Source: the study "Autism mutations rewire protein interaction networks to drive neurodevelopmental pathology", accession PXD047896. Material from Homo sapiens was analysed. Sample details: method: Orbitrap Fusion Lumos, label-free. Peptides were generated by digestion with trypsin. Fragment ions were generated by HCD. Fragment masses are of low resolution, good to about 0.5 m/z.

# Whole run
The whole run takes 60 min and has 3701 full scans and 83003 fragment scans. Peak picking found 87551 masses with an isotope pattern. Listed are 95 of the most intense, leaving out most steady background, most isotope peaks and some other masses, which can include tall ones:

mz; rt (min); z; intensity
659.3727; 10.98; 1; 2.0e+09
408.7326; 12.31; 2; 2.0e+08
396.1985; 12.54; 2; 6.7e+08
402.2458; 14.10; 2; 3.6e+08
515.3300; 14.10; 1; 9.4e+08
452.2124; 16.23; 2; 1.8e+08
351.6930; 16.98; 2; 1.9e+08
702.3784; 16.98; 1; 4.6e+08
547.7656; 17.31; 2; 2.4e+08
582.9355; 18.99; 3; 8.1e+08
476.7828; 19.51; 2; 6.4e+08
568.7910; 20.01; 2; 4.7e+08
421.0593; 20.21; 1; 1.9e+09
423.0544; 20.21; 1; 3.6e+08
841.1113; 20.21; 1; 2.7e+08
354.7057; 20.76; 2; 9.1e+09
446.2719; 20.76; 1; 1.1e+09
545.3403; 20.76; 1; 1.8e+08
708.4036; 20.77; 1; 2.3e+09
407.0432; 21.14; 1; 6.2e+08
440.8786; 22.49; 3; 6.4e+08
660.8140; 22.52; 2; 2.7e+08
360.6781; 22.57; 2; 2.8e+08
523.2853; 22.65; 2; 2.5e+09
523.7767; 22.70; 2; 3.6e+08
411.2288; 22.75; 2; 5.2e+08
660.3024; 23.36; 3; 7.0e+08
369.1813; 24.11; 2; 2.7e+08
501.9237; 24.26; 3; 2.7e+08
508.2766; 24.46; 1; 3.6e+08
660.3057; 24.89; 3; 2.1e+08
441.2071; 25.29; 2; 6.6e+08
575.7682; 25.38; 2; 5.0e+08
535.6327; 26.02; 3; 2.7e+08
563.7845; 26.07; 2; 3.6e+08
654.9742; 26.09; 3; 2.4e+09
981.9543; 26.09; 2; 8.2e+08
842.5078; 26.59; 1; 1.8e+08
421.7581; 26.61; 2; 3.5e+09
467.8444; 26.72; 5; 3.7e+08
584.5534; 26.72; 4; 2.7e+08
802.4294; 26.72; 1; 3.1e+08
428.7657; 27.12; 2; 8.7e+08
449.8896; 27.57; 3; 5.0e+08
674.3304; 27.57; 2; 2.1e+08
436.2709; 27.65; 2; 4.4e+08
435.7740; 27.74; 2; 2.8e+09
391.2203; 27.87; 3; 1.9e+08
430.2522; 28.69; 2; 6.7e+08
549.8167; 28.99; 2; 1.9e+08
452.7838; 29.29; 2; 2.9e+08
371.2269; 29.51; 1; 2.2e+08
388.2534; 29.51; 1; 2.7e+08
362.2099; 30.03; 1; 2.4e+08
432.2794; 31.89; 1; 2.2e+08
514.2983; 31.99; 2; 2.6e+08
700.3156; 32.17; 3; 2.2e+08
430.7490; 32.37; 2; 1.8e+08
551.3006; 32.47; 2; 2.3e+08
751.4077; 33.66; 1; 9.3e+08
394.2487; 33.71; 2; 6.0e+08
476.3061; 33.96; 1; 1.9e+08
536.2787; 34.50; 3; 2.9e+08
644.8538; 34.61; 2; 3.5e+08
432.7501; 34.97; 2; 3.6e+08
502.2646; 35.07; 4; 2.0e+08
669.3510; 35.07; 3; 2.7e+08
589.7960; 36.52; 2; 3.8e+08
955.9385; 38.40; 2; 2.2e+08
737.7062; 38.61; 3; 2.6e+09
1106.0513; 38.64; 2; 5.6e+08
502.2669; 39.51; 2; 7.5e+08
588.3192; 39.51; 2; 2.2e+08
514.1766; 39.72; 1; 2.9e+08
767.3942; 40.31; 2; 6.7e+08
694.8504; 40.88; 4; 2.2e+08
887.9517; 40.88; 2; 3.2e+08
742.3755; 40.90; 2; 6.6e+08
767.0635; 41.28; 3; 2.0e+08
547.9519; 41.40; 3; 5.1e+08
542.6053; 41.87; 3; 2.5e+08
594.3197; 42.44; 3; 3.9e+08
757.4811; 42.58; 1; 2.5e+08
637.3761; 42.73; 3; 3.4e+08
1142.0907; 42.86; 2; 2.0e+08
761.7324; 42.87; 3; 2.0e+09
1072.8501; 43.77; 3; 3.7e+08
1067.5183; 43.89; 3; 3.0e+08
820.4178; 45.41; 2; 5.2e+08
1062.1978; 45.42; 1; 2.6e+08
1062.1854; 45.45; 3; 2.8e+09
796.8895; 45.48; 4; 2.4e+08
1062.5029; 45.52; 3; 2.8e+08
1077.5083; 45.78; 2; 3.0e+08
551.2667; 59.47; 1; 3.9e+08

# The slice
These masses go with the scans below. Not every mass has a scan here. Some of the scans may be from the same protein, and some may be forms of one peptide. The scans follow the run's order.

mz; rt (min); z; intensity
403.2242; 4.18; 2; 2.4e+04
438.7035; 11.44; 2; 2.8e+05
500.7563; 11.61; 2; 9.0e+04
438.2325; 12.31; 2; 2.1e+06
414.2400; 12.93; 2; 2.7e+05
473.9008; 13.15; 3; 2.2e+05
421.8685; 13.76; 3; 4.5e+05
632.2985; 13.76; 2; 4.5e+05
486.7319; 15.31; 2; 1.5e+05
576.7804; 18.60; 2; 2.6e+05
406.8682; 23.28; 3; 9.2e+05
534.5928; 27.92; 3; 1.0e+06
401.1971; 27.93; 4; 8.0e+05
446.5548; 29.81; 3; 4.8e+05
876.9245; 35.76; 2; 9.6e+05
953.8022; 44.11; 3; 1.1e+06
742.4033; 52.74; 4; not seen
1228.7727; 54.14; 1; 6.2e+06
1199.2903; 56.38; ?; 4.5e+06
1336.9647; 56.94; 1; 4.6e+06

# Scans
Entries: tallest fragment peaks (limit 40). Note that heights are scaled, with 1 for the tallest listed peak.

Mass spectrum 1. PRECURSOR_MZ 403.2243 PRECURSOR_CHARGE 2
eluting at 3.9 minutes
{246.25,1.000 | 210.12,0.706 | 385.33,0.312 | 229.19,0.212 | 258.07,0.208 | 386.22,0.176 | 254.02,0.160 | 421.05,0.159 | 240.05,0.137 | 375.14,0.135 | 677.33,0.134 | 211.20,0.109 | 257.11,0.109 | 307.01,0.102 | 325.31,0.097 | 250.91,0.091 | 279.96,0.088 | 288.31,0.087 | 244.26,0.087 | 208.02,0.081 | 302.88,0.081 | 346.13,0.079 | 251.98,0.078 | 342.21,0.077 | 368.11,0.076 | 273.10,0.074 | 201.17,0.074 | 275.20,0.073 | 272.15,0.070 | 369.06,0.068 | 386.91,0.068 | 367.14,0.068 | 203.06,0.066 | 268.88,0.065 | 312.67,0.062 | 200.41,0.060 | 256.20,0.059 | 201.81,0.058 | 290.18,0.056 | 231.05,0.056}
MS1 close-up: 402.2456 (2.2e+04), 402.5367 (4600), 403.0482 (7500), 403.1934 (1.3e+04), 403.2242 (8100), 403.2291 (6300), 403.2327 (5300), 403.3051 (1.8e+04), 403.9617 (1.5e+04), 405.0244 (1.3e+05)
Candidates, best first:
  KQSSEVK, 0.55
Fragment annotation:
{246.25,1.000 [y2] | 210.12,0.706 [?] | 385.33,0.312 [?] | 229.19,0.212 [a2 or y2-17] | 258.07,0.208 [?] | 386.22,0.176 [?] | 254.02,0.160 [?] | 421.05,0.159 [?] | 240.05,0.137 [b2-17] | 375.14,0.135 [y3] | 677.33,0.134 [y6] | 211.20,0.109 [?] | 257.11,0.109 [b2] | 307.01,0.102 [?] | 325.31,0.097 [?] | 250.91,0.091 [?] | 279.96,0.088 [?] | 288.31,0.087 [?] | 244.26,0.087 [?] | 208.02,0.081 [?] | 302.88,0.081 [?] | 346.13,0.079 [?] | 251.98,0.078 [?] | 342.21,0.077 [?] | 368.11,0.076 [?] | 273.10,0.074 [?] | 201.17,0.074 [?] | 275.20,0.073 [y5^2] | 272.15,0.070 [?] | 369.06,0.068 [?] | 386.91,0.068 [?] | 367.14,0.068 [?] | 203.06,0.066 [?] | 268.88,0.065 [?] | 312.67,0.062 [?] | 200.41,0.060 [?] | 256.20,0.059 [?] | 201.81,0.058 [?] | 290.18,0.056 [?] | 231.05,0.056 [?]}

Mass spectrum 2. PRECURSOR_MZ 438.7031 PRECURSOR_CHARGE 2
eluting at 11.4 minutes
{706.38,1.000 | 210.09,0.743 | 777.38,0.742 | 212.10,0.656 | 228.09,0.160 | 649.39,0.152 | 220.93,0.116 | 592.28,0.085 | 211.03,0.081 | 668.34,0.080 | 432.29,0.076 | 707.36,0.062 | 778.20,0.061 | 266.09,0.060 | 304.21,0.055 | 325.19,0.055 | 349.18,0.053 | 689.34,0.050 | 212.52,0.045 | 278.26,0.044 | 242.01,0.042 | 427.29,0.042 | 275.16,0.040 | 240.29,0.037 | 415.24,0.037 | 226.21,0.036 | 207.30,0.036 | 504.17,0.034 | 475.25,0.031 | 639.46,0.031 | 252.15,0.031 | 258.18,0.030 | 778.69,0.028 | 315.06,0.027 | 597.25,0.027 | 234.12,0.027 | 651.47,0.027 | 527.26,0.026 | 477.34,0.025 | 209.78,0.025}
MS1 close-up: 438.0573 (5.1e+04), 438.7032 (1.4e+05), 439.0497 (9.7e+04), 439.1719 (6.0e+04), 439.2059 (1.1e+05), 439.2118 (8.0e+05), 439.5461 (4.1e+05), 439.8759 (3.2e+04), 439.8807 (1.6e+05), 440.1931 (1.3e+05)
Candidates, best first:
  VAGGC(+57.02)QER, 0.99
Fragment annotation:
{706.38,1.000 [y6] | 210.09,0.743 [b3-18] | 777.38,0.742 [y7] | 212.10,0.656 [?] | 228.09,0.160 [b3] | 649.39,0.152 [y5] | 220.93,0.116 [?] | 592.28,0.085 [y4] | 211.03,0.081 [?] | 668.34,0.080 [?] | 432.29,0.076 [y3] | 707.36,0.062 [y6 isotope] | 778.20,0.061 [y7 isotope] | 266.09,0.060 [?] | 304.21,0.055 [y2] | 325.19,0.055 [y5^2] | 349.18,0.053 [?] | 689.34,0.050 [y6-17] | 212.52,0.045 [?] | 278.26,0.044 [?] | 242.01,0.042 [?] | 427.29,0.042 [b5-18] | 275.16,0.040 [?] | 240.29,0.037 [?] | 415.24,0.037 [y3-17] | 226.21,0.036 [?] | 207.30,0.036 [?] | 504.17,0.034 [?] | 475.25,0.031 [?] | 639.46,0.031 [?] | 252.15,0.031 [?] | 258.18,0.030 [?] | 778.69,0.028 [?] | 315.06,0.027 [?] | 597.25,0.027 [?] | 234.12,0.027 [?] | 651.47,0.027 [?] | 527.26,0.026 [?] | 477.34,0.025 [?] | 209.78,0.025 [?]}

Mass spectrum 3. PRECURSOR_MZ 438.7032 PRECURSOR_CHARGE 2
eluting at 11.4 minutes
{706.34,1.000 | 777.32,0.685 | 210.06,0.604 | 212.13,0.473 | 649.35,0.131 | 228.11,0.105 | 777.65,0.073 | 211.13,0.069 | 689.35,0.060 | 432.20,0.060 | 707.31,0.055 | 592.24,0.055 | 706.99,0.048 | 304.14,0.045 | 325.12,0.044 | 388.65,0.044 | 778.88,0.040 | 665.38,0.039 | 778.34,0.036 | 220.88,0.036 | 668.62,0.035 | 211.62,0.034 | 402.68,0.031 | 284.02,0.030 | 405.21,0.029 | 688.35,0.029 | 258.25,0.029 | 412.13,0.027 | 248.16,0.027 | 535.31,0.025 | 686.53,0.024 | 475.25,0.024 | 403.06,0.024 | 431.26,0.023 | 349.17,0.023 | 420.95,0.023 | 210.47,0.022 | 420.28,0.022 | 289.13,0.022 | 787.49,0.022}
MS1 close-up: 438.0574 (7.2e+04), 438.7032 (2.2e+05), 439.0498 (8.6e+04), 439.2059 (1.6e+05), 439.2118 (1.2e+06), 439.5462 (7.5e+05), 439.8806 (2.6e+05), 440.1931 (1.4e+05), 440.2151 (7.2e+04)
Same precursor as scan 2 and at about the same time. Recurring here: scan 2's b3, y2, y3, y4, y5, y5^2, y6 and y7.
Candidates, best first:
  VAGGC(+57.02)QER, 0.99
Fragment annotation:
{706.34,1.000 [y6] | 777.32,0.685 [y7] | 210.06,0.604 [b3-18] | 212.13,0.473 [?] | 649.35,0.131 [y5] | 228.11,0.105 [b3] | 777.65,0.073 [?] | 211.13,0.069 [?] | 689.35,0.060 [y6-17] | 432.20,0.060 [y3] | 707.31,0.055 [?] | 592.24,0.055 [y4] | 706.99,0.048 [?] | 304.14,0.045 [y2] | 325.12,0.044 [y5^2] | 388.65,0.044 [?] | 778.88,0.040 [?] | 665.38,0.039 [?] | 778.34,0.036 [?] | 220.88,0.036 [?] | 668.62,0.035 [?] | 211.62,0.034 [?] | 402.68,0.031 [?] | 284.02,0.030 [?] | 405.21,0.029 [?] | 688.35,0.029 [y6-18] | 258.25,0.029 [?] | 412.13,0.027 [?] | 248.16,0.027 [?] | 535.31,0.025 [?] | 686.53,0.024 [?] | 475.25,0.024 [?] | 403.06,0.024 [?] | 431.26,0.023 [?] | 349.17,0.023 [?] | 420.95,0.023 [?] | 210.47,0.022 [?] | 420.28,0.022 [?] | 289.13,0.022 [?] | 787.49,0.022 [?]}

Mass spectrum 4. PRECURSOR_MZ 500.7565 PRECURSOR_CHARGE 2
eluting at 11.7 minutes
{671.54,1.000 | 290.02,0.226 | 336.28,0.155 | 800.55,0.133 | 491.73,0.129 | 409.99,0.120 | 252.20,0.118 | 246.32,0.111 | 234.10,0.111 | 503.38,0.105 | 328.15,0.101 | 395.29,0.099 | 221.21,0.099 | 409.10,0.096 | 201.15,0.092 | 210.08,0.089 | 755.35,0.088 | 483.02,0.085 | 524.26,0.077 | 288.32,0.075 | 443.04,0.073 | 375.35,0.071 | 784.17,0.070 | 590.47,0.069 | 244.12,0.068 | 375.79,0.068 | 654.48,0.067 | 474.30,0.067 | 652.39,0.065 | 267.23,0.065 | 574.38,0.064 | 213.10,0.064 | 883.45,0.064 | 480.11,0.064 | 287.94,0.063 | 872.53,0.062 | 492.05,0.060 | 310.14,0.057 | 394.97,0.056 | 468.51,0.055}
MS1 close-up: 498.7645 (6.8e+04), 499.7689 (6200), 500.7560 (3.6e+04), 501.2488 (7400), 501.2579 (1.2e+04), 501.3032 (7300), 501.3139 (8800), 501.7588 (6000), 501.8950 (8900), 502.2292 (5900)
Candidates, best first:
  EAEPAKEAR, 0.99
Fragment annotation:
{671.54,1.000 [y6] | 290.02,0.226 [?] | 336.28,0.155 [y6^2] | 800.55,0.133 [y7] | 491.73,0.129 [precursor-18^2] | 409.99,0.120 [?] | 252.20,0.118 [y4^2] | 246.32,0.111 [y2] | 234.10,0.111 [?] | 503.38,0.105 [y4] | 328.15,0.101 [?] | 395.29,0.099 [?] | 221.21,0.099 [?] | 409.10,0.096 [?] | 201.15,0.092 [b2] | 210.08,0.089 [?] | 755.35,0.088 [b7] | 483.02,0.085 [?] | 524.26,0.077 [?] | 288.32,0.075 [?] | 443.04,0.073 [?] | 375.35,0.071 [y3] | 784.17,0.070 [?] | 590.47,0.069 [?] | 244.12,0.068 [?] | 375.79,0.068 [?] | 654.48,0.067 [y6-17] | 474.30,0.067 [?] | 652.39,0.065 [?] | 267.23,0.065 [?] | 574.38,0.064 [y5] | 213.10,0.064 [?] | 883.45,0.064 [?] | 480.11,0.064 [?] | 287.94,0.063 [y5^2] | 872.53,0.062 [?] | 492.05,0.060 [?] | 310.14,0.057 [?] | 394.97,0.056 [?] | 468.51,0.055 [?]}

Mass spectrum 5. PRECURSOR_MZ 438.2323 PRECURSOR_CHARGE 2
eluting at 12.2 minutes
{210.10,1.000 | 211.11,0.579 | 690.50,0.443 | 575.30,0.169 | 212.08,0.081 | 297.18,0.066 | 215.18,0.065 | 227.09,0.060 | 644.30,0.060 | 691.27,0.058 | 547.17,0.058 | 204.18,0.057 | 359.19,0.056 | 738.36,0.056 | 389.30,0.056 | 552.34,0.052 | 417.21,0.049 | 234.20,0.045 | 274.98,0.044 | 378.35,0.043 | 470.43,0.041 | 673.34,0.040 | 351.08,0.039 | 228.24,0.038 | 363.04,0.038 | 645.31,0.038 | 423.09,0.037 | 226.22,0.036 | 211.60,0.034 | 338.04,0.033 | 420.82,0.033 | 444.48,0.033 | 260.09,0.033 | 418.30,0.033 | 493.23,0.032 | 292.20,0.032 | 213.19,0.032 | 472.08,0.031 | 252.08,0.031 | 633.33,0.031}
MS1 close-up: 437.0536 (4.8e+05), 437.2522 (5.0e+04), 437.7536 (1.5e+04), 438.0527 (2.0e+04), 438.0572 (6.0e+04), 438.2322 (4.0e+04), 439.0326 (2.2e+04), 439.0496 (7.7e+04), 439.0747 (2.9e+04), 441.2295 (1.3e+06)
Candidates, best first: no reliable match

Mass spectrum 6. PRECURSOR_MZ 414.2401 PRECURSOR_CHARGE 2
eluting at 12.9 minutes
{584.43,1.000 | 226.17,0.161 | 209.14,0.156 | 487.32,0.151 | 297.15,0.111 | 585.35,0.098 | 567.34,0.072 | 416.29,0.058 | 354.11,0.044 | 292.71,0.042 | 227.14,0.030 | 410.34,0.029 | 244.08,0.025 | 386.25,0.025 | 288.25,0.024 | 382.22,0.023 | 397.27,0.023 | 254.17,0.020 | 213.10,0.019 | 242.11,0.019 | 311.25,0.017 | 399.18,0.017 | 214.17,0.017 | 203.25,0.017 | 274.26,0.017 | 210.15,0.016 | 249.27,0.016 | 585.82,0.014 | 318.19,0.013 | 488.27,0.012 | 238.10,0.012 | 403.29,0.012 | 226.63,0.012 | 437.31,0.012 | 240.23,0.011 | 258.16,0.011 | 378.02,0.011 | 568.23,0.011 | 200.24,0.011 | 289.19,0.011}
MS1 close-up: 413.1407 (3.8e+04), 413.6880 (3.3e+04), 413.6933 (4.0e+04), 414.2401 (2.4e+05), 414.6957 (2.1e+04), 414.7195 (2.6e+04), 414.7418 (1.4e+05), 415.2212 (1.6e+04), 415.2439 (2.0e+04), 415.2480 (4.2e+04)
Candidates, best first:
  GVSRSPPK, 0.50
  DKPAQIR, 0.25
Fragment annotation, taking the likeliest candidate:
{584.43,1.000 [y5] | 226.17,0.161 [b3-18 or y2-18] | 209.14,0.156 [?] | 487.32,0.151 [b5] | 297.15,0.111 [?] | 585.35,0.098 [y5 isotope] | 567.34,0.072 [?] | 416.29,0.058 [?] | 354.11,0.044 [?] | 292.71,0.042 [?] | 227.14,0.030 [?] | 410.34,0.029 [y4-18] | 244.08,0.025 [?] | 386.25,0.025 [?] | 288.25,0.024 [?] | 382.22,0.023 [b4-18] | 397.27,0.023 [?] | 254.17,0.020 [?] | 213.10,0.019 [?] | 242.11,0.019 [?] | 311.25,0.017 [?] | 399.18,0.017 [?] | 214.17,0.017 [?] | 203.25,0.017 [?] | 274.26,0.017 [?] | 210.15,0.016 [?] | 249.27,0.016 [?] | 585.82,0.014 [?] | 318.19,0.013 [?] | 488.27,0.012 [b5 isotope] | 238.10,0.012 [?] | 403.29,0.012 [?] | 226.63,0.012 [?] | 437.31,0.012 [?] | 240.23,0.011 [?] | 258.16,0.011 [?] | 378.02,0.011 [?] | 568.23,0.011 [?] | 200.24,0.011 [?] | 289.19,0.011 [?]}

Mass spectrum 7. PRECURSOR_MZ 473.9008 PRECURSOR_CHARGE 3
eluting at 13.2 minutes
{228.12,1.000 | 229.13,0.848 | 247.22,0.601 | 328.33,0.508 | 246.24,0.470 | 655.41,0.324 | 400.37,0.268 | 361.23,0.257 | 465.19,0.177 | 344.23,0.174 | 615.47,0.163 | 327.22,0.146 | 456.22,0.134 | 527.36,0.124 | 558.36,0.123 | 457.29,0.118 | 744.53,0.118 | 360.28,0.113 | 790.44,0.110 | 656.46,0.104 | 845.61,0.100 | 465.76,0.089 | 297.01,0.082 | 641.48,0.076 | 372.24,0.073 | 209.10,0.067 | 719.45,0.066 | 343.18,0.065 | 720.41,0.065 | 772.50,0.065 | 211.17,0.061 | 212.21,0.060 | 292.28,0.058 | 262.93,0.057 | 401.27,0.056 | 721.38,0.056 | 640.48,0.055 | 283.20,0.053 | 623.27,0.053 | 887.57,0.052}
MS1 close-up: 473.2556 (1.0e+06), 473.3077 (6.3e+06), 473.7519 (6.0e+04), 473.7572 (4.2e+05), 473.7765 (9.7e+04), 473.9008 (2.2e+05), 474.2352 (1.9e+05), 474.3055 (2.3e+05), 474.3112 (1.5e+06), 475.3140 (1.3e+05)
Candidates, best first:
  KGEMETESQPKR, 0.90
Fragment annotation:
{228.12,1.000 [?] | 229.13,0.848 [?] | 247.22,0.601 [?] | 328.33,0.508 [?] | 246.24,0.470 [?] | 655.41,0.324 [?] | 400.37,0.268 [y3] | 361.23,0.257 [?] | 465.19,0.177 [?] | 344.23,0.174 [?] | 615.47,0.163 [y5] | 327.22,0.146 [?] | 456.22,0.134 [?] | 527.36,0.124 [?] | 558.36,0.123 [b5-17] | 457.29,0.118 [?] | 744.53,0.118 [y6] | 360.28,0.113 [?] | 790.44,0.110 [?] | 656.46,0.104 [?] | 845.61,0.100 [y7] | 465.76,0.089 [?] | 297.01,0.082 [?] | 641.48,0.076 [?] | 372.24,0.073 [?] | 209.10,0.067 [?] | 719.45,0.066 [?] | 343.18,0.065 [?] | 720.41,0.065 [?] | 772.50,0.065 [?] | 211.17,0.061 [?] | 212.21,0.060 [?] | 292.28,0.058 [?] | 262.93,0.057 [?] | 401.27,0.056 [y3 isotope] | 721.38,0.056 [?] | 640.48,0.055 [?] | 283.20,0.053 [?] | 623.27,0.053 [b11^2] | 887.57,0.052 [?]}

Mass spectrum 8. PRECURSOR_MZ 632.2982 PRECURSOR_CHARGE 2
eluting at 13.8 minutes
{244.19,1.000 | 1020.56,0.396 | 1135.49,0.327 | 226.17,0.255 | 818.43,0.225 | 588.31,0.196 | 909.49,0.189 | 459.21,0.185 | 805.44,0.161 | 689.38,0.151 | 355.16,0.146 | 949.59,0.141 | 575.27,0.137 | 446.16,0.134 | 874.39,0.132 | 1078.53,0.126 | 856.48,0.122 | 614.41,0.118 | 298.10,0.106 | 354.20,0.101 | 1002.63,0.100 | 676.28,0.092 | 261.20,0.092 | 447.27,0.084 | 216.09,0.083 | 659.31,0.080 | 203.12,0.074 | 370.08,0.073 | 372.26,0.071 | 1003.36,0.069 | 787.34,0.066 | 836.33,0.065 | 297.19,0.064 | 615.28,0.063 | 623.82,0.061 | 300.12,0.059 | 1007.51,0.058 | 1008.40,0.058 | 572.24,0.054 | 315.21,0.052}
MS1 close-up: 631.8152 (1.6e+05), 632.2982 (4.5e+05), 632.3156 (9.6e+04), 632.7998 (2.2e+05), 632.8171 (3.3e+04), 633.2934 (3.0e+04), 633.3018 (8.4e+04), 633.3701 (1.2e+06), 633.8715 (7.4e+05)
Compared with scan 7, this peptide measures about 156.10 Da lighter. Shifted by that mass: that scan's y3 to 244.19 (y2 here), y5 to 459.21 (y4 here), y6 to 588.31 (y5 here), y7 to 689.38 (y6 here).
Candidates, best first:
  KGEMETESQPK, 0.99
Fragment annotation:
{244.19,1.000 [y2] | 1020.56,0.396 [b9] | 1135.49,0.327 [y10] | 226.17,0.255 [y2-18] | 818.43,0.225 [y7] | 588.31,0.196 [y5] | 909.49,0.189 [?] | 459.21,0.185 [y4] | 805.44,0.161 [b7] | 689.38,0.151 [y6] | 355.16,0.146 [y3-17] | 949.59,0.141 [y8] | 575.27,0.137 [b5] | 446.16,0.134 [b4] | 874.39,0.132 [b8-18] | 1078.53,0.126 [y9] | 856.48,0.122 [?] | 614.41,0.118 [?] | 298.10,0.106 [b3-17] | 354.20,0.101 [y3-18] | 1002.63,0.100 [?] | 676.28,0.092 [b6] | 261.20,0.092 [?] | 447.27,0.084 [?] | 216.09,0.083 [?] | 659.31,0.080 [b6-17] | 203.12,0.074 [?] | 370.08,0.073 [?] | 372.26,0.071 [y3] | 1003.36,0.069 [b9-17] | 787.34,0.066 [b7-18] | 836.33,0.065 [?] | 297.19,0.064 [b3-18] | 615.28,0.063 [?] | 623.82,0.061 [?] | 300.12,0.059 [?] | 1007.51,0.058 [?] | 1008.40,0.058 [?] | 572.24,0.054 [?] | 315.21,0.052 [b3]}

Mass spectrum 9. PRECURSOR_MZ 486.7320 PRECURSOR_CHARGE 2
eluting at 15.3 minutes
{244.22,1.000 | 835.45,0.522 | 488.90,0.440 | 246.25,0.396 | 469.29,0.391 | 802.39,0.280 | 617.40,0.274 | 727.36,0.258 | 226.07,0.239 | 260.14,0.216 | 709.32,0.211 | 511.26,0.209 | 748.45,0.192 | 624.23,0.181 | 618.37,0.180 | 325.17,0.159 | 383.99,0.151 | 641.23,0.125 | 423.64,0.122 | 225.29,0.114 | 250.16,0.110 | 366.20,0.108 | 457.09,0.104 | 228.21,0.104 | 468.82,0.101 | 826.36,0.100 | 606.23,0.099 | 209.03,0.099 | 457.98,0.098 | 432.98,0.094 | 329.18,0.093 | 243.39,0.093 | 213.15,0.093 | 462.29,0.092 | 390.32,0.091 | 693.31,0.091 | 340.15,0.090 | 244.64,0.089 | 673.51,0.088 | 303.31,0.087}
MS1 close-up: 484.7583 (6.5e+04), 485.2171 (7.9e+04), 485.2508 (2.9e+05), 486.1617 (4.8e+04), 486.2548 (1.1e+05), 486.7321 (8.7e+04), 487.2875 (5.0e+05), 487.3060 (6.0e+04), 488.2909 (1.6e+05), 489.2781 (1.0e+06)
Candidates, best first:
  HSDGNLCVK, 0.99
Fragment annotation:
{244.22,1.000 [?] | 835.45,0.522 [y8] | 488.90,0.440 [?] | 246.25,0.396 [y2] | 469.29,0.391 [?] | 802.39,0.280 [?] | 617.40,0.274 [?] | 727.36,0.258 [b7] | 226.07,0.239 [?] | 260.14,0.216 [?] | 709.32,0.211 [b7-18] | 511.26,0.209 [b5] | 748.45,0.192 [y7] | 624.23,0.181 [b6] | 618.37,0.180 [?] | 325.17,0.159 [?] | 383.99,0.151 [?] | 641.23,0.125 [?] | 423.64,0.122 [?] | 225.29,0.114 [b2] | 250.16,0.110 [?] | 366.20,0.108 [?] | 457.09,0.104 [?] | 228.21,0.104 [y2-18] | 468.82,0.101 [?] | 826.36,0.100 [b8] | 606.23,0.099 [b6-18] | 209.03,0.099 [?] | 457.98,0.098 [?] | 432.98,0.094 [?] | 329.18,0.093 [?] | 243.39,0.093 [?] | 213.15,0.093 [?] | 462.29,0.092 [y4] | 390.32,0.091 [?] | 693.31,0.091 [?] | 340.15,0.090 [b3] | 244.64,0.089 [?] | 673.51,0.088 [?] | 303.31,0.087 [?]}

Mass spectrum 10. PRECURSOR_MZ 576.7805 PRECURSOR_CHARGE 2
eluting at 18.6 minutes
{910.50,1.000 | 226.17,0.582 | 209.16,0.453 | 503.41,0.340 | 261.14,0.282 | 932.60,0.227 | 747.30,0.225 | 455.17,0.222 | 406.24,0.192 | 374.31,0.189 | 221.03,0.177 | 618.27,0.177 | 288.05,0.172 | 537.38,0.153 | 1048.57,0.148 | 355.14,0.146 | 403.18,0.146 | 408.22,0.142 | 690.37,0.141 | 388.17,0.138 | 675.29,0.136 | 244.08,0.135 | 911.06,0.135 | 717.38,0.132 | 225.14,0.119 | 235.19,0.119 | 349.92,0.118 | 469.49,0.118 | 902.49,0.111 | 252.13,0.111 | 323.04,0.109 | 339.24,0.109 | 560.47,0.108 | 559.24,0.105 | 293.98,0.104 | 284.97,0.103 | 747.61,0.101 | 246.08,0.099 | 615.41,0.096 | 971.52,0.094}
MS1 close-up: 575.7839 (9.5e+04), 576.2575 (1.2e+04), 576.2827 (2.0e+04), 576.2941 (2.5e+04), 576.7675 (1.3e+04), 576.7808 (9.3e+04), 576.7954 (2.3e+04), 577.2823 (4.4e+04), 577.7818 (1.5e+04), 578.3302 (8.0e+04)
Candidates, best first:
  NKYEDEINK, 0.95
Fragment annotation:
{910.50,1.000 [y7] | 226.17,0.582 [b2-17] | 209.16,0.453 [?] | 503.41,0.340 [y4] | 261.14,0.282 [y2] | 932.60,0.227 [?] | 747.30,0.225 [y6] | 455.17,0.222 [?] | 406.24,0.192 [b3] | 374.31,0.189 [y3] | 221.03,0.177 [?] | 618.27,0.177 [y5] | 288.05,0.172 [?] | 537.38,0.153 [?] | 1048.57,0.148 [?] | 355.14,0.146 [?] | 403.18,0.146 [?] | 408.22,0.142 [?] | 690.37,0.141 [?] | 388.17,0.138 [b3-18] | 675.29,0.136 [?] | 244.08,0.135 [y2-17] | 911.06,0.135 [?] | 717.38,0.132 [?] | 225.14,0.119 [b2-18] | 235.19,0.119 [?] | 349.92,0.118 [?] | 469.49,0.118 [?] | 902.49,0.111 [?] | 252.13,0.111 [y4^2] | 323.04,0.109 [?] | 339.24,0.109 [?] | 560.47,0.108 [?] | 559.24,0.105 [?] | 293.98,0.104 [?] | 284.97,0.103 [?] | 747.61,0.101 [?] | 246.08,0.099 [?] | 615.41,0.096 [?] | 971.52,0.094 [?]}

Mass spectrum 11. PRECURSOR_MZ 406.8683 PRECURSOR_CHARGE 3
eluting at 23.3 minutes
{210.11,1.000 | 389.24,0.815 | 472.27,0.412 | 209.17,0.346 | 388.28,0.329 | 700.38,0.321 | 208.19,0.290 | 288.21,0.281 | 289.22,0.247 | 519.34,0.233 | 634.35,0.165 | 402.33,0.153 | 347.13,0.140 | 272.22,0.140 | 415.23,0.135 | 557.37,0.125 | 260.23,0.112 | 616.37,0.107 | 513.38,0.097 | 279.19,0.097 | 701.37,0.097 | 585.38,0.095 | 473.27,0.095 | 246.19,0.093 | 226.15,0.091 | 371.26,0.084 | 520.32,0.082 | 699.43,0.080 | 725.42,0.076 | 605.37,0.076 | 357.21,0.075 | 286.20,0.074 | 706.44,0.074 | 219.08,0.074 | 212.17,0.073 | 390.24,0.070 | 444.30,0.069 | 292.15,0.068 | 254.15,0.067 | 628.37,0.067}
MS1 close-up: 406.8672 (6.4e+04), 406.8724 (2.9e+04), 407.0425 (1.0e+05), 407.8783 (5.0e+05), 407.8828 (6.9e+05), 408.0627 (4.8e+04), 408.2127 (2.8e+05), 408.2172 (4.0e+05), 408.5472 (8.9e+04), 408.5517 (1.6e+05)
Candidates, best first:
  REEGLDMVNR, 0.99
Fragment annotation:
{210.11,1.000 [?] | 389.24,0.815 [?] | 472.27,0.412 [b4] | 209.17,0.346 [?] | 388.28,0.329 [y3] | 700.38,0.321 [b6] | 208.19,0.290 [b3^2] | 288.21,0.281 [?] | 289.22,0.247 [y2] | 519.34,0.233 [y4] | 634.35,0.165 [y5] | 402.33,0.153 [?] | 347.13,0.140 [?] | 272.22,0.140 [y2-17] | 415.23,0.135 [b3] | 557.37,0.125 [?] | 260.23,0.112 [y4^2] | 616.37,0.107 [y5-18] | 513.38,0.097 [?] | 279.19,0.097 [?] | 701.37,0.097 [b6 isotope] | 585.38,0.095 [b5] | 473.27,0.095 [b4 isotope] | 246.19,0.093 [?] | 226.15,0.091 [?] | 371.26,0.084 [y3-17] | 520.32,0.082 [y4 isotope] | 699.43,0.080 [?] | 725.42,0.076 [?] | 605.37,0.076 [?] | 357.21,0.075 [?] | 286.20,0.074 [b2] | 706.44,0.074 [?] | 219.08,0.074 [?] | 212.17,0.073 [?] | 390.24,0.070 [?] | 444.30,0.069 [a4] | 292.15,0.068 [?] | 254.15,0.067 [?] | 628.37,0.067 [?]}

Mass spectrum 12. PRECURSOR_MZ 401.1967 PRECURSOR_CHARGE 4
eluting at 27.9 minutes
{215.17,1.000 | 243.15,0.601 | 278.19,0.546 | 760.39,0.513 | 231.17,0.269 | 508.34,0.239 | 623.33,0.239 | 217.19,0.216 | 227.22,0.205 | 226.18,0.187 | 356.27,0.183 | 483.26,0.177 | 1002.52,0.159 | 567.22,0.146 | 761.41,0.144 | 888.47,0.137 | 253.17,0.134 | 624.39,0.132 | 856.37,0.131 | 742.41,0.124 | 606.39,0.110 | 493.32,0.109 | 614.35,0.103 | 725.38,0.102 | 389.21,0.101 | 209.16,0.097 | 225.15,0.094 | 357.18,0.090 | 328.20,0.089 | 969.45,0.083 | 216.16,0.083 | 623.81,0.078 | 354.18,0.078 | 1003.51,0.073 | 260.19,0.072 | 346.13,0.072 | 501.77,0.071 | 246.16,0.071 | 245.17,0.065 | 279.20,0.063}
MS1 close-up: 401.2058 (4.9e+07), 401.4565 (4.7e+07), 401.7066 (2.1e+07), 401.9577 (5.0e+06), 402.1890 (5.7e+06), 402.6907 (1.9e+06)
Candidates, best first:
  LLELMNQHDTEMK, 0.99
Fragment annotation:
{215.17,1.000 [?] | 243.15,0.601 [?] | 278.19,0.546 [y2] | 760.39,0.513 [y6] | 231.17,0.269 [?] | 508.34,0.239 [y4] | 623.33,0.239 [y5] | 217.19,0.216 [?] | 227.22,0.205 [b2] | 226.18,0.187 [?] | 356.27,0.183 [b3] | 483.26,0.177 [?] | 1002.52,0.159 [y8] | 567.22,0.146 [y9^2] | 761.41,0.144 [y6 isotope] | 888.47,0.137 [y7] | 253.17,0.134 [?] | 624.39,0.132 [?] | 856.37,0.131 [?] | 742.41,0.124 [y6-18] | 606.39,0.110 [y5-17] | 493.32,0.109 [?] | 614.35,0.103 [?] | 725.38,0.102 [?] | 389.21,0.101 [y3-18] | 209.16,0.097 [b2-18] | 225.15,0.094 [?] | 357.18,0.090 [?] | 328.20,0.089 [a3] | 969.45,0.083 [?] | 216.16,0.083 [?] | 623.81,0.078 [y10^2] | 354.18,0.078 [?] | 1003.51,0.073 [y8 isotope] | 260.19,0.072 [y2-18] | 346.13,0.072 [?] | 501.77,0.071 [y8^2] | 246.16,0.071 [?] | 245.17,0.065 [?] | 279.20,0.063 [?]}

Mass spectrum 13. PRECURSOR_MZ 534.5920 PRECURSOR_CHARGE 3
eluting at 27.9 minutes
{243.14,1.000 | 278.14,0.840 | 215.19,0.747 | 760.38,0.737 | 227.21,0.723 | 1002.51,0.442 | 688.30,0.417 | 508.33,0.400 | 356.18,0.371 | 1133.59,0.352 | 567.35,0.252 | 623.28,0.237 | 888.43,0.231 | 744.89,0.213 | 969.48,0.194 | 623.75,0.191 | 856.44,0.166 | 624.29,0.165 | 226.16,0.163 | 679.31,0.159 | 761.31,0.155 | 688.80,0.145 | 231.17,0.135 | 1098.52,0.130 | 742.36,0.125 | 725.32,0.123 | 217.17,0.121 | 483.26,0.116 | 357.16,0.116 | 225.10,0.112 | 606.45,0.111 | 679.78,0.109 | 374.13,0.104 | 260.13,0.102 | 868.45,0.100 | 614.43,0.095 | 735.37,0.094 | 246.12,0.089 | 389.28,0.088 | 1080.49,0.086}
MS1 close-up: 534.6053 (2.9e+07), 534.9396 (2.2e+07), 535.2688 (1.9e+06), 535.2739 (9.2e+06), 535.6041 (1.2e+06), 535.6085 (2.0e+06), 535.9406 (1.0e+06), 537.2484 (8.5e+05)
The same neutral mass as scan 12, at another charge and at about the same time. The peaks in common include that scan's y2, y4, y5, y6, y7, y8, y9^2 and y10^2.
Candidates, best first:
  LLELMNQHDTEMK, 0.99
Fragment annotation:
{243.14,1.000 [?] | 278.14,0.840 [y2] | 215.19,0.747 [?] | 760.38,0.737 [y6] | 227.21,0.723 [b2] | 1002.51,0.442 [y8] | 688.30,0.417 [y11^2] | 508.33,0.400 [y4] | 356.18,0.371 [b3] | 1133.59,0.352 [y9] | 567.35,0.252 [y9^2] | 623.28,0.237 [y5] | 888.43,0.231 [y7] | 744.89,0.213 [y12^2] | 969.48,0.194 [?] | 623.75,0.191 [y10^2] | 856.44,0.166 [?] | 624.29,0.165 [?] | 226.16,0.163 [?] | 679.31,0.159 [y11-18^2] | 761.31,0.155 [y6 isotope] | 688.80,0.145 [?] | 231.17,0.135 [?] | 1098.52,0.130 [?] | 742.36,0.125 [y6-18] | 725.32,0.123 [?] | 217.17,0.121 [?] | 483.26,0.116 [?] | 357.16,0.116 [b3 isotope] | 225.10,0.112 [?] | 606.45,0.111 [?] | 679.78,0.109 [?] | 374.13,0.104 [?] | 260.13,0.102 [y2-18] | 868.45,0.100 [?] | 614.43,0.095 [?] | 735.37,0.094 [?] | 246.12,0.089 [?] | 389.28,0.088 [y3-18] | 1080.49,0.086 [?]}

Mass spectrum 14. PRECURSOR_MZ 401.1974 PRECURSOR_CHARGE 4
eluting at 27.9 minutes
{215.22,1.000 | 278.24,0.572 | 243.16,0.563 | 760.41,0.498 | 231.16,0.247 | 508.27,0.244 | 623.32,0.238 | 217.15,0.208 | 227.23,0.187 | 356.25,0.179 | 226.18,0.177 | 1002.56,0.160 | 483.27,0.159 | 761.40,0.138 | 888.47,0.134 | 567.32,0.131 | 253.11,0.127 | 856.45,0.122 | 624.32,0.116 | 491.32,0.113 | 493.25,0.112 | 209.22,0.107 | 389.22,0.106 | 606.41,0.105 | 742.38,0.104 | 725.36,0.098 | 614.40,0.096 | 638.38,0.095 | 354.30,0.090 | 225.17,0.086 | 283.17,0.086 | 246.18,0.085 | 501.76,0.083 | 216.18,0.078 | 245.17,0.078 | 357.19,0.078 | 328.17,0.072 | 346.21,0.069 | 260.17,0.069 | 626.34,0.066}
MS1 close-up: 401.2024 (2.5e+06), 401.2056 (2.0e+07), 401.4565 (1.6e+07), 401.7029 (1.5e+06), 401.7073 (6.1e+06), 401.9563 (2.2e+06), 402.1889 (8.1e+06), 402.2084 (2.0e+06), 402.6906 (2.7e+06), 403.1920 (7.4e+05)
The same precursor as scan 12 and at about the same time. The peaks in common include that scan's y2, y4, y5, y6, y7, y8, y8^2 and y9^2.
Candidates, best first:
  LLELMNQHDTEMK, 0.99
Fragment annotation:
{215.22,1.000 [?] | 278.24,0.572 [y2] | 243.16,0.563 [?] | 760.41,0.498 [y6] | 231.16,0.247 [?] | 508.27,0.244 [y4] | 623.32,0.238 [y5] | 217.15,0.208 [?] | 227.23,0.187 [b2] | 356.25,0.179 [b3] | 226.18,0.177 [?] | 1002.56,0.160 [y8] | 483.27,0.159 [?] | 761.40,0.138 [y6 isotope] | 888.47,0.134 [y7] | 567.32,0.131 [y9^2] | 253.11,0.127 [?] | 856.45,0.122 [?] | 624.32,0.116 [y5 isotope] | 491.32,0.113 [y4-17] | 493.25,0.112 [?] | 209.22,0.107 [b2-18] | 389.22,0.106 [y3-18] | 606.41,0.105 [?] | 742.38,0.104 [y6-18] | 725.36,0.098 [?] | 614.40,0.096 [?] | 638.38,0.095 [?] | 354.30,0.090 [?] | 225.17,0.086 [?] | 283.17,0.086 [?] | 246.18,0.085 [?] | 501.76,0.083 [y8^2] | 216.18,0.078 [?] | 245.17,0.078 [?] | 357.19,0.078 [?] | 328.17,0.072 [a3] | 346.21,0.069 [?] | 260.17,0.069 [y2-18] | 626.34,0.066 [?]}

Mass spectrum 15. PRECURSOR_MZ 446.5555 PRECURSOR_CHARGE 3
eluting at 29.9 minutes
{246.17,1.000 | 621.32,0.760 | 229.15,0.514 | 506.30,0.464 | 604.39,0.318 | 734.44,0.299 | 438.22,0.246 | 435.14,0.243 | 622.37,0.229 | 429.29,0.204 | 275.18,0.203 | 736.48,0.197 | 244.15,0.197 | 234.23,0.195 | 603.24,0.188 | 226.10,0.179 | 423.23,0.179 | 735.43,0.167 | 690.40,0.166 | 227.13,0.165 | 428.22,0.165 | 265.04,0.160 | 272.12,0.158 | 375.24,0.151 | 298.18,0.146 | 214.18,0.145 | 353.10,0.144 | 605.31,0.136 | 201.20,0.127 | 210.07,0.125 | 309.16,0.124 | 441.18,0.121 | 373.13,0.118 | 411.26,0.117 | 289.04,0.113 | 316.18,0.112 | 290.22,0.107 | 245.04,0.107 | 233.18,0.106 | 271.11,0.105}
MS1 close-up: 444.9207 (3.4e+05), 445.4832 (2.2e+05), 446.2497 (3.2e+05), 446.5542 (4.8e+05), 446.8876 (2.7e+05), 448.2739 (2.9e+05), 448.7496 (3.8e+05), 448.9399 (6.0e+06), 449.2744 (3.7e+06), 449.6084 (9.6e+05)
Candidates, best first:
  NVENFLDAC(+57.02)KK, 0.99
Fragment annotation:
{246.17,1.000 [?] | 621.32,0.760 [y5] | 229.15,0.514 [b4^2] | 506.30,0.464 [y4] | 604.39,0.318 [b5] | 734.44,0.299 [y6] | 438.22,0.246 [?] | 435.14,0.243 [y3] | 622.37,0.229 [y5 isotope] | 429.29,0.204 [?] | 275.18,0.203 [y2] | 736.48,0.197 [?] | 244.15,0.197 [?] | 234.23,0.195 [?] | 603.24,0.188 [?] | 226.10,0.179 [?] | 423.23,0.179 [?] | 735.43,0.167 [y6 isotope] | 690.40,0.166 [?] | 227.13,0.165 [?] | 428.22,0.165 [?] | 265.04,0.160 [?] | 272.12,0.158 [?] | 375.24,0.151 [?] | 298.18,0.146 [?] | 214.18,0.145 [b2] | 353.10,0.144 [?] | 605.31,0.136 [b5 isotope] | 201.20,0.127 [?] | 210.07,0.125 [?] | 309.16,0.124 [?] | 441.18,0.121 [?] | 373.13,0.118 [?] | 411.26,0.117 [?] | 289.04,0.113 [?] | 316.18,0.112 [?] | 290.22,0.107 [?] | 245.04,0.107 [?] | 233.18,0.106 [?] | 271.11,0.105 [?]}

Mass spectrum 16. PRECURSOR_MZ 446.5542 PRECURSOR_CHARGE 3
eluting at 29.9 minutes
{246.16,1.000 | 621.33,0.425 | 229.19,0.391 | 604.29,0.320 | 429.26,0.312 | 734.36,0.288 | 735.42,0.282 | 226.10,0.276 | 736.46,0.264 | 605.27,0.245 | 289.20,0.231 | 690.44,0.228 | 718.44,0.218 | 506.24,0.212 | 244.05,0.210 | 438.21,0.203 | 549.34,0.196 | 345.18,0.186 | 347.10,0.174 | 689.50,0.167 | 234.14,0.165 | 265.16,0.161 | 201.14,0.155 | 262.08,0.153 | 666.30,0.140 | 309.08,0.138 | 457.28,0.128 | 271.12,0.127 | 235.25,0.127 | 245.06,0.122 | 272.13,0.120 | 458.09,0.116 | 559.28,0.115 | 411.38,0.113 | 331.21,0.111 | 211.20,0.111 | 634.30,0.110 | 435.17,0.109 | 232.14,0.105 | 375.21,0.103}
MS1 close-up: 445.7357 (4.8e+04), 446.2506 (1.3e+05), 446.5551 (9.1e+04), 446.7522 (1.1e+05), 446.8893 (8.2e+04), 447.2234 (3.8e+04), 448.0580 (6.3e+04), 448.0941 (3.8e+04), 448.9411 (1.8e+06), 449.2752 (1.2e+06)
The same precursor as scan 15 and at about the same time. The peaks in common include scan 15's b4^2, b5, y3, y4, y5 and y6.
Candidates, best first:
  NVENFLDAC(+57.02)KK, 0.90
Fragment annotation:
{246.16,1.000 [?] | 621.33,0.425 [y5] | 229.19,0.391 [b4^2] | 604.29,0.320 [b5] | 429.26,0.312 [a4] | 734.36,0.288 [y6] | 735.42,0.282 [?] | 226.10,0.276 [?] | 736.46,0.264 [?] | 605.27,0.245 [?] | 289.20,0.231 [?] | 690.44,0.228 [?] | 718.44,0.218 [?] | 506.24,0.212 [y4] | 244.05,0.210 [?] | 438.21,0.203 [?] | 549.34,0.196 [?] | 345.18,0.186 [?] | 347.10,0.174 [?] | 689.50,0.167 [?] | 234.14,0.165 [?] | 265.16,0.161 [?] | 201.14,0.155 [?] | 262.08,0.153 [?] | 666.30,0.140 [?] | 309.08,0.138 [?] | 457.28,0.128 [b4] | 271.12,0.127 [?] | 235.25,0.127 [?] | 245.06,0.122 [?] | 272.13,0.120 [?] | 458.09,0.116 [?] | 559.28,0.115 [?] | 411.38,0.113 [?] | 331.21,0.111 [?] | 211.20,0.111 [?] | 634.30,0.110 [?] | 435.17,0.109 [y3] | 232.14,0.105 [?] | 375.21,0.103 [?]}

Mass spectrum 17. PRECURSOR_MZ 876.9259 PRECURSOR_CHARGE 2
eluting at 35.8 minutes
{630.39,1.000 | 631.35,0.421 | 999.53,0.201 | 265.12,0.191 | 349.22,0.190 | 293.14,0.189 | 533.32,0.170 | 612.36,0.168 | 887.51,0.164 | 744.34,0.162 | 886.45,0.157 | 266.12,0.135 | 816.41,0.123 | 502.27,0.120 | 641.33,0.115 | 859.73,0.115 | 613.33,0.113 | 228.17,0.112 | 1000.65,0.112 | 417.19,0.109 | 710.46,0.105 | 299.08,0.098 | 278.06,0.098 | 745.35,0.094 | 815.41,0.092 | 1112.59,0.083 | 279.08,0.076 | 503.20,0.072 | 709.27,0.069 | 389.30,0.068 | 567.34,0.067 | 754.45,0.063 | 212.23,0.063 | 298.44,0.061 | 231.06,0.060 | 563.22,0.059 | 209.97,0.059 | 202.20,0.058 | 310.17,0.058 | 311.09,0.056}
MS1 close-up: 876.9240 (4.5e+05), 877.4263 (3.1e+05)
Candidates, best first: unidentified

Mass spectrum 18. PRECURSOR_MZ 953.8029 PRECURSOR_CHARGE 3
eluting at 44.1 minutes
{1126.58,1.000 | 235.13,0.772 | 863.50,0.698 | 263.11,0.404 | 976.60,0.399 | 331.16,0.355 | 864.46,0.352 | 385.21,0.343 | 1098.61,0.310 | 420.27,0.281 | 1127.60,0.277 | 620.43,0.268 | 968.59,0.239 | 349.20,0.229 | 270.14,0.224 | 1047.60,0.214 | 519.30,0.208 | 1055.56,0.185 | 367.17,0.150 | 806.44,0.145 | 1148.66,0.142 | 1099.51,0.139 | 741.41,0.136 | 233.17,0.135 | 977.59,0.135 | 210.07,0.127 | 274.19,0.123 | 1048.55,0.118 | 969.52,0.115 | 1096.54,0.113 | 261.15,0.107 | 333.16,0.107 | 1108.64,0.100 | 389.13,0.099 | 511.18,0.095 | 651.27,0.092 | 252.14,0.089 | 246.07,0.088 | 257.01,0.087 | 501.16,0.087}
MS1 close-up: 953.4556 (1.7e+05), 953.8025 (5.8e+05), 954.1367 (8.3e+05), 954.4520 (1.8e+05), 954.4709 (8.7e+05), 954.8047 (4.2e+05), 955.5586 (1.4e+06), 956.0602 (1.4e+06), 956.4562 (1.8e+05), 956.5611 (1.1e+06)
Candidates, best first: no peptide assigned

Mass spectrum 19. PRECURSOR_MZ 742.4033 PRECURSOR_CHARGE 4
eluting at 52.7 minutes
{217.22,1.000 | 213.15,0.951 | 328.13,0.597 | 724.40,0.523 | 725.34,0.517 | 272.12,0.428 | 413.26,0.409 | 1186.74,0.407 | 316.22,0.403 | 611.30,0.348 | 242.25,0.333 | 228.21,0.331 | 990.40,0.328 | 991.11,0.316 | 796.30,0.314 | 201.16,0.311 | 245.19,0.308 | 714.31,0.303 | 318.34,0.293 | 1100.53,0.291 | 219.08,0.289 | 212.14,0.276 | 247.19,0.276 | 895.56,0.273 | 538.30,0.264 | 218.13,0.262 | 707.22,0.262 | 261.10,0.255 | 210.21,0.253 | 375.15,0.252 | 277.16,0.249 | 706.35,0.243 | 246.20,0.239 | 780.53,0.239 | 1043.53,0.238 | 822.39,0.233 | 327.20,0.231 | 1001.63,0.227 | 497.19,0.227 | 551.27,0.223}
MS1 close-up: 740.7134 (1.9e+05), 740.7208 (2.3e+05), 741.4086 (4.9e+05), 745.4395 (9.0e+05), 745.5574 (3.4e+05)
Candidates, best first:
  VILPDDIGAALMDGVVLC(+57.02)HLANHIRPR picked at isotope +1, 0.55
Fragment annotation:
{217.22,1.000 [?] | 213.15,0.951 [b2] | 328.13,0.597 [?] | 724.40,0.523 [?] | 725.34,0.517 [?] | 272.12,0.428 [y2] | 413.26,0.409 [?] | 1186.74,0.407 [?] | 316.22,0.403 [?] | 611.30,0.348 [?] | 242.25,0.333 [?] | 228.21,0.331 [?] | 990.40,0.328 [?] | 991.11,0.316 [?] | 796.30,0.314 [?] | 201.16,0.311 [?] | 245.19,0.308 [?] | 714.31,0.303 [?] | 318.34,0.293 [?] | 1100.53,0.291 [y20^2] | 219.08,0.289 [?] | 212.14,0.276 [b4^2] | 247.19,0.276 [?] | 895.56,0.273 [?] | 538.30,0.264 [b5] | 218.13,0.262 [?] | 707.22,0.262 [?] | 261.10,0.255 [?] | 210.21,0.253 [?] | 375.15,0.252 [?] | 277.16,0.249 [?] | 706.35,0.243 [?] | 246.20,0.239 [?] | 780.53,0.239 [?] | 1043.53,0.238 [b20-18^2 or b20-17^2] | 822.39,0.233 [?] | 327.20,0.231 [b6^2] | 1001.63,0.227 [?] | 497.19,0.227 [?] | 551.27,0.223 [?]}

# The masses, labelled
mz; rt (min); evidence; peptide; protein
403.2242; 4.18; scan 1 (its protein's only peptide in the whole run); KQSSEVK (uncertain); UTRN, if the peptide is right (rests on one peptide)
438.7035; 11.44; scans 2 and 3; VAGGC(+57.02)QER; NISCH
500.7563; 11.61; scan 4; EAEPAKEAR; NISCH
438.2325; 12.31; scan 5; no label; -
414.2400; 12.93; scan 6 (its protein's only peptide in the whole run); GVSRSPPK (only a guess); SNIP1, if the peptide is right (rests on one peptide)
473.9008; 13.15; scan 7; KGEMETESQPKR; PABIR2
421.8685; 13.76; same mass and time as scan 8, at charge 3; KGEMETESQPK; PABIR2
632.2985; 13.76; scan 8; KGEMETESQPK; PABIR2
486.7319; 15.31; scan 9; HSDGNLCVK; SRP9
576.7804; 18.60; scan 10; NKYEDEINK; KRT1 (or a close relative)
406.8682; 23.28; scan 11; REEGLDMVNR; a variant or close relative of PABIR2
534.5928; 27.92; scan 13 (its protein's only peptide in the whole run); LLELMNQHDTEMK; DYRK1B (rests on one peptide)
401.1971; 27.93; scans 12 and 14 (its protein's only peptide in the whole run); LLELMNQHDTEMK; DYRK1B (rests on one peptide)
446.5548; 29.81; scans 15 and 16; NVENFLDAC(+57.02)KK; LRCH2
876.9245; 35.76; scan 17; no label; -
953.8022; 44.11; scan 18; no label; -
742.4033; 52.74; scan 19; VILPDDIGAALMDGVVLC(+57.02)HLANHIRPR picked at isotope +1 (uncertain); LRCH2, if the peptide is right
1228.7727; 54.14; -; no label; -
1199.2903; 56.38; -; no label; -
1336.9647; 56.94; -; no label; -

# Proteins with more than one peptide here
- Scans 2, 3 and 4: 2 peptides of Nischarin (NISCH, Q9Y2I1). These scans cover residues 12-20 and 844-851 of its 1504 residues.
- Scans 7, 8 and 11: 3 peptides of PABIR family member 2 (PABIR2, Q7Z309) or of its close relatives.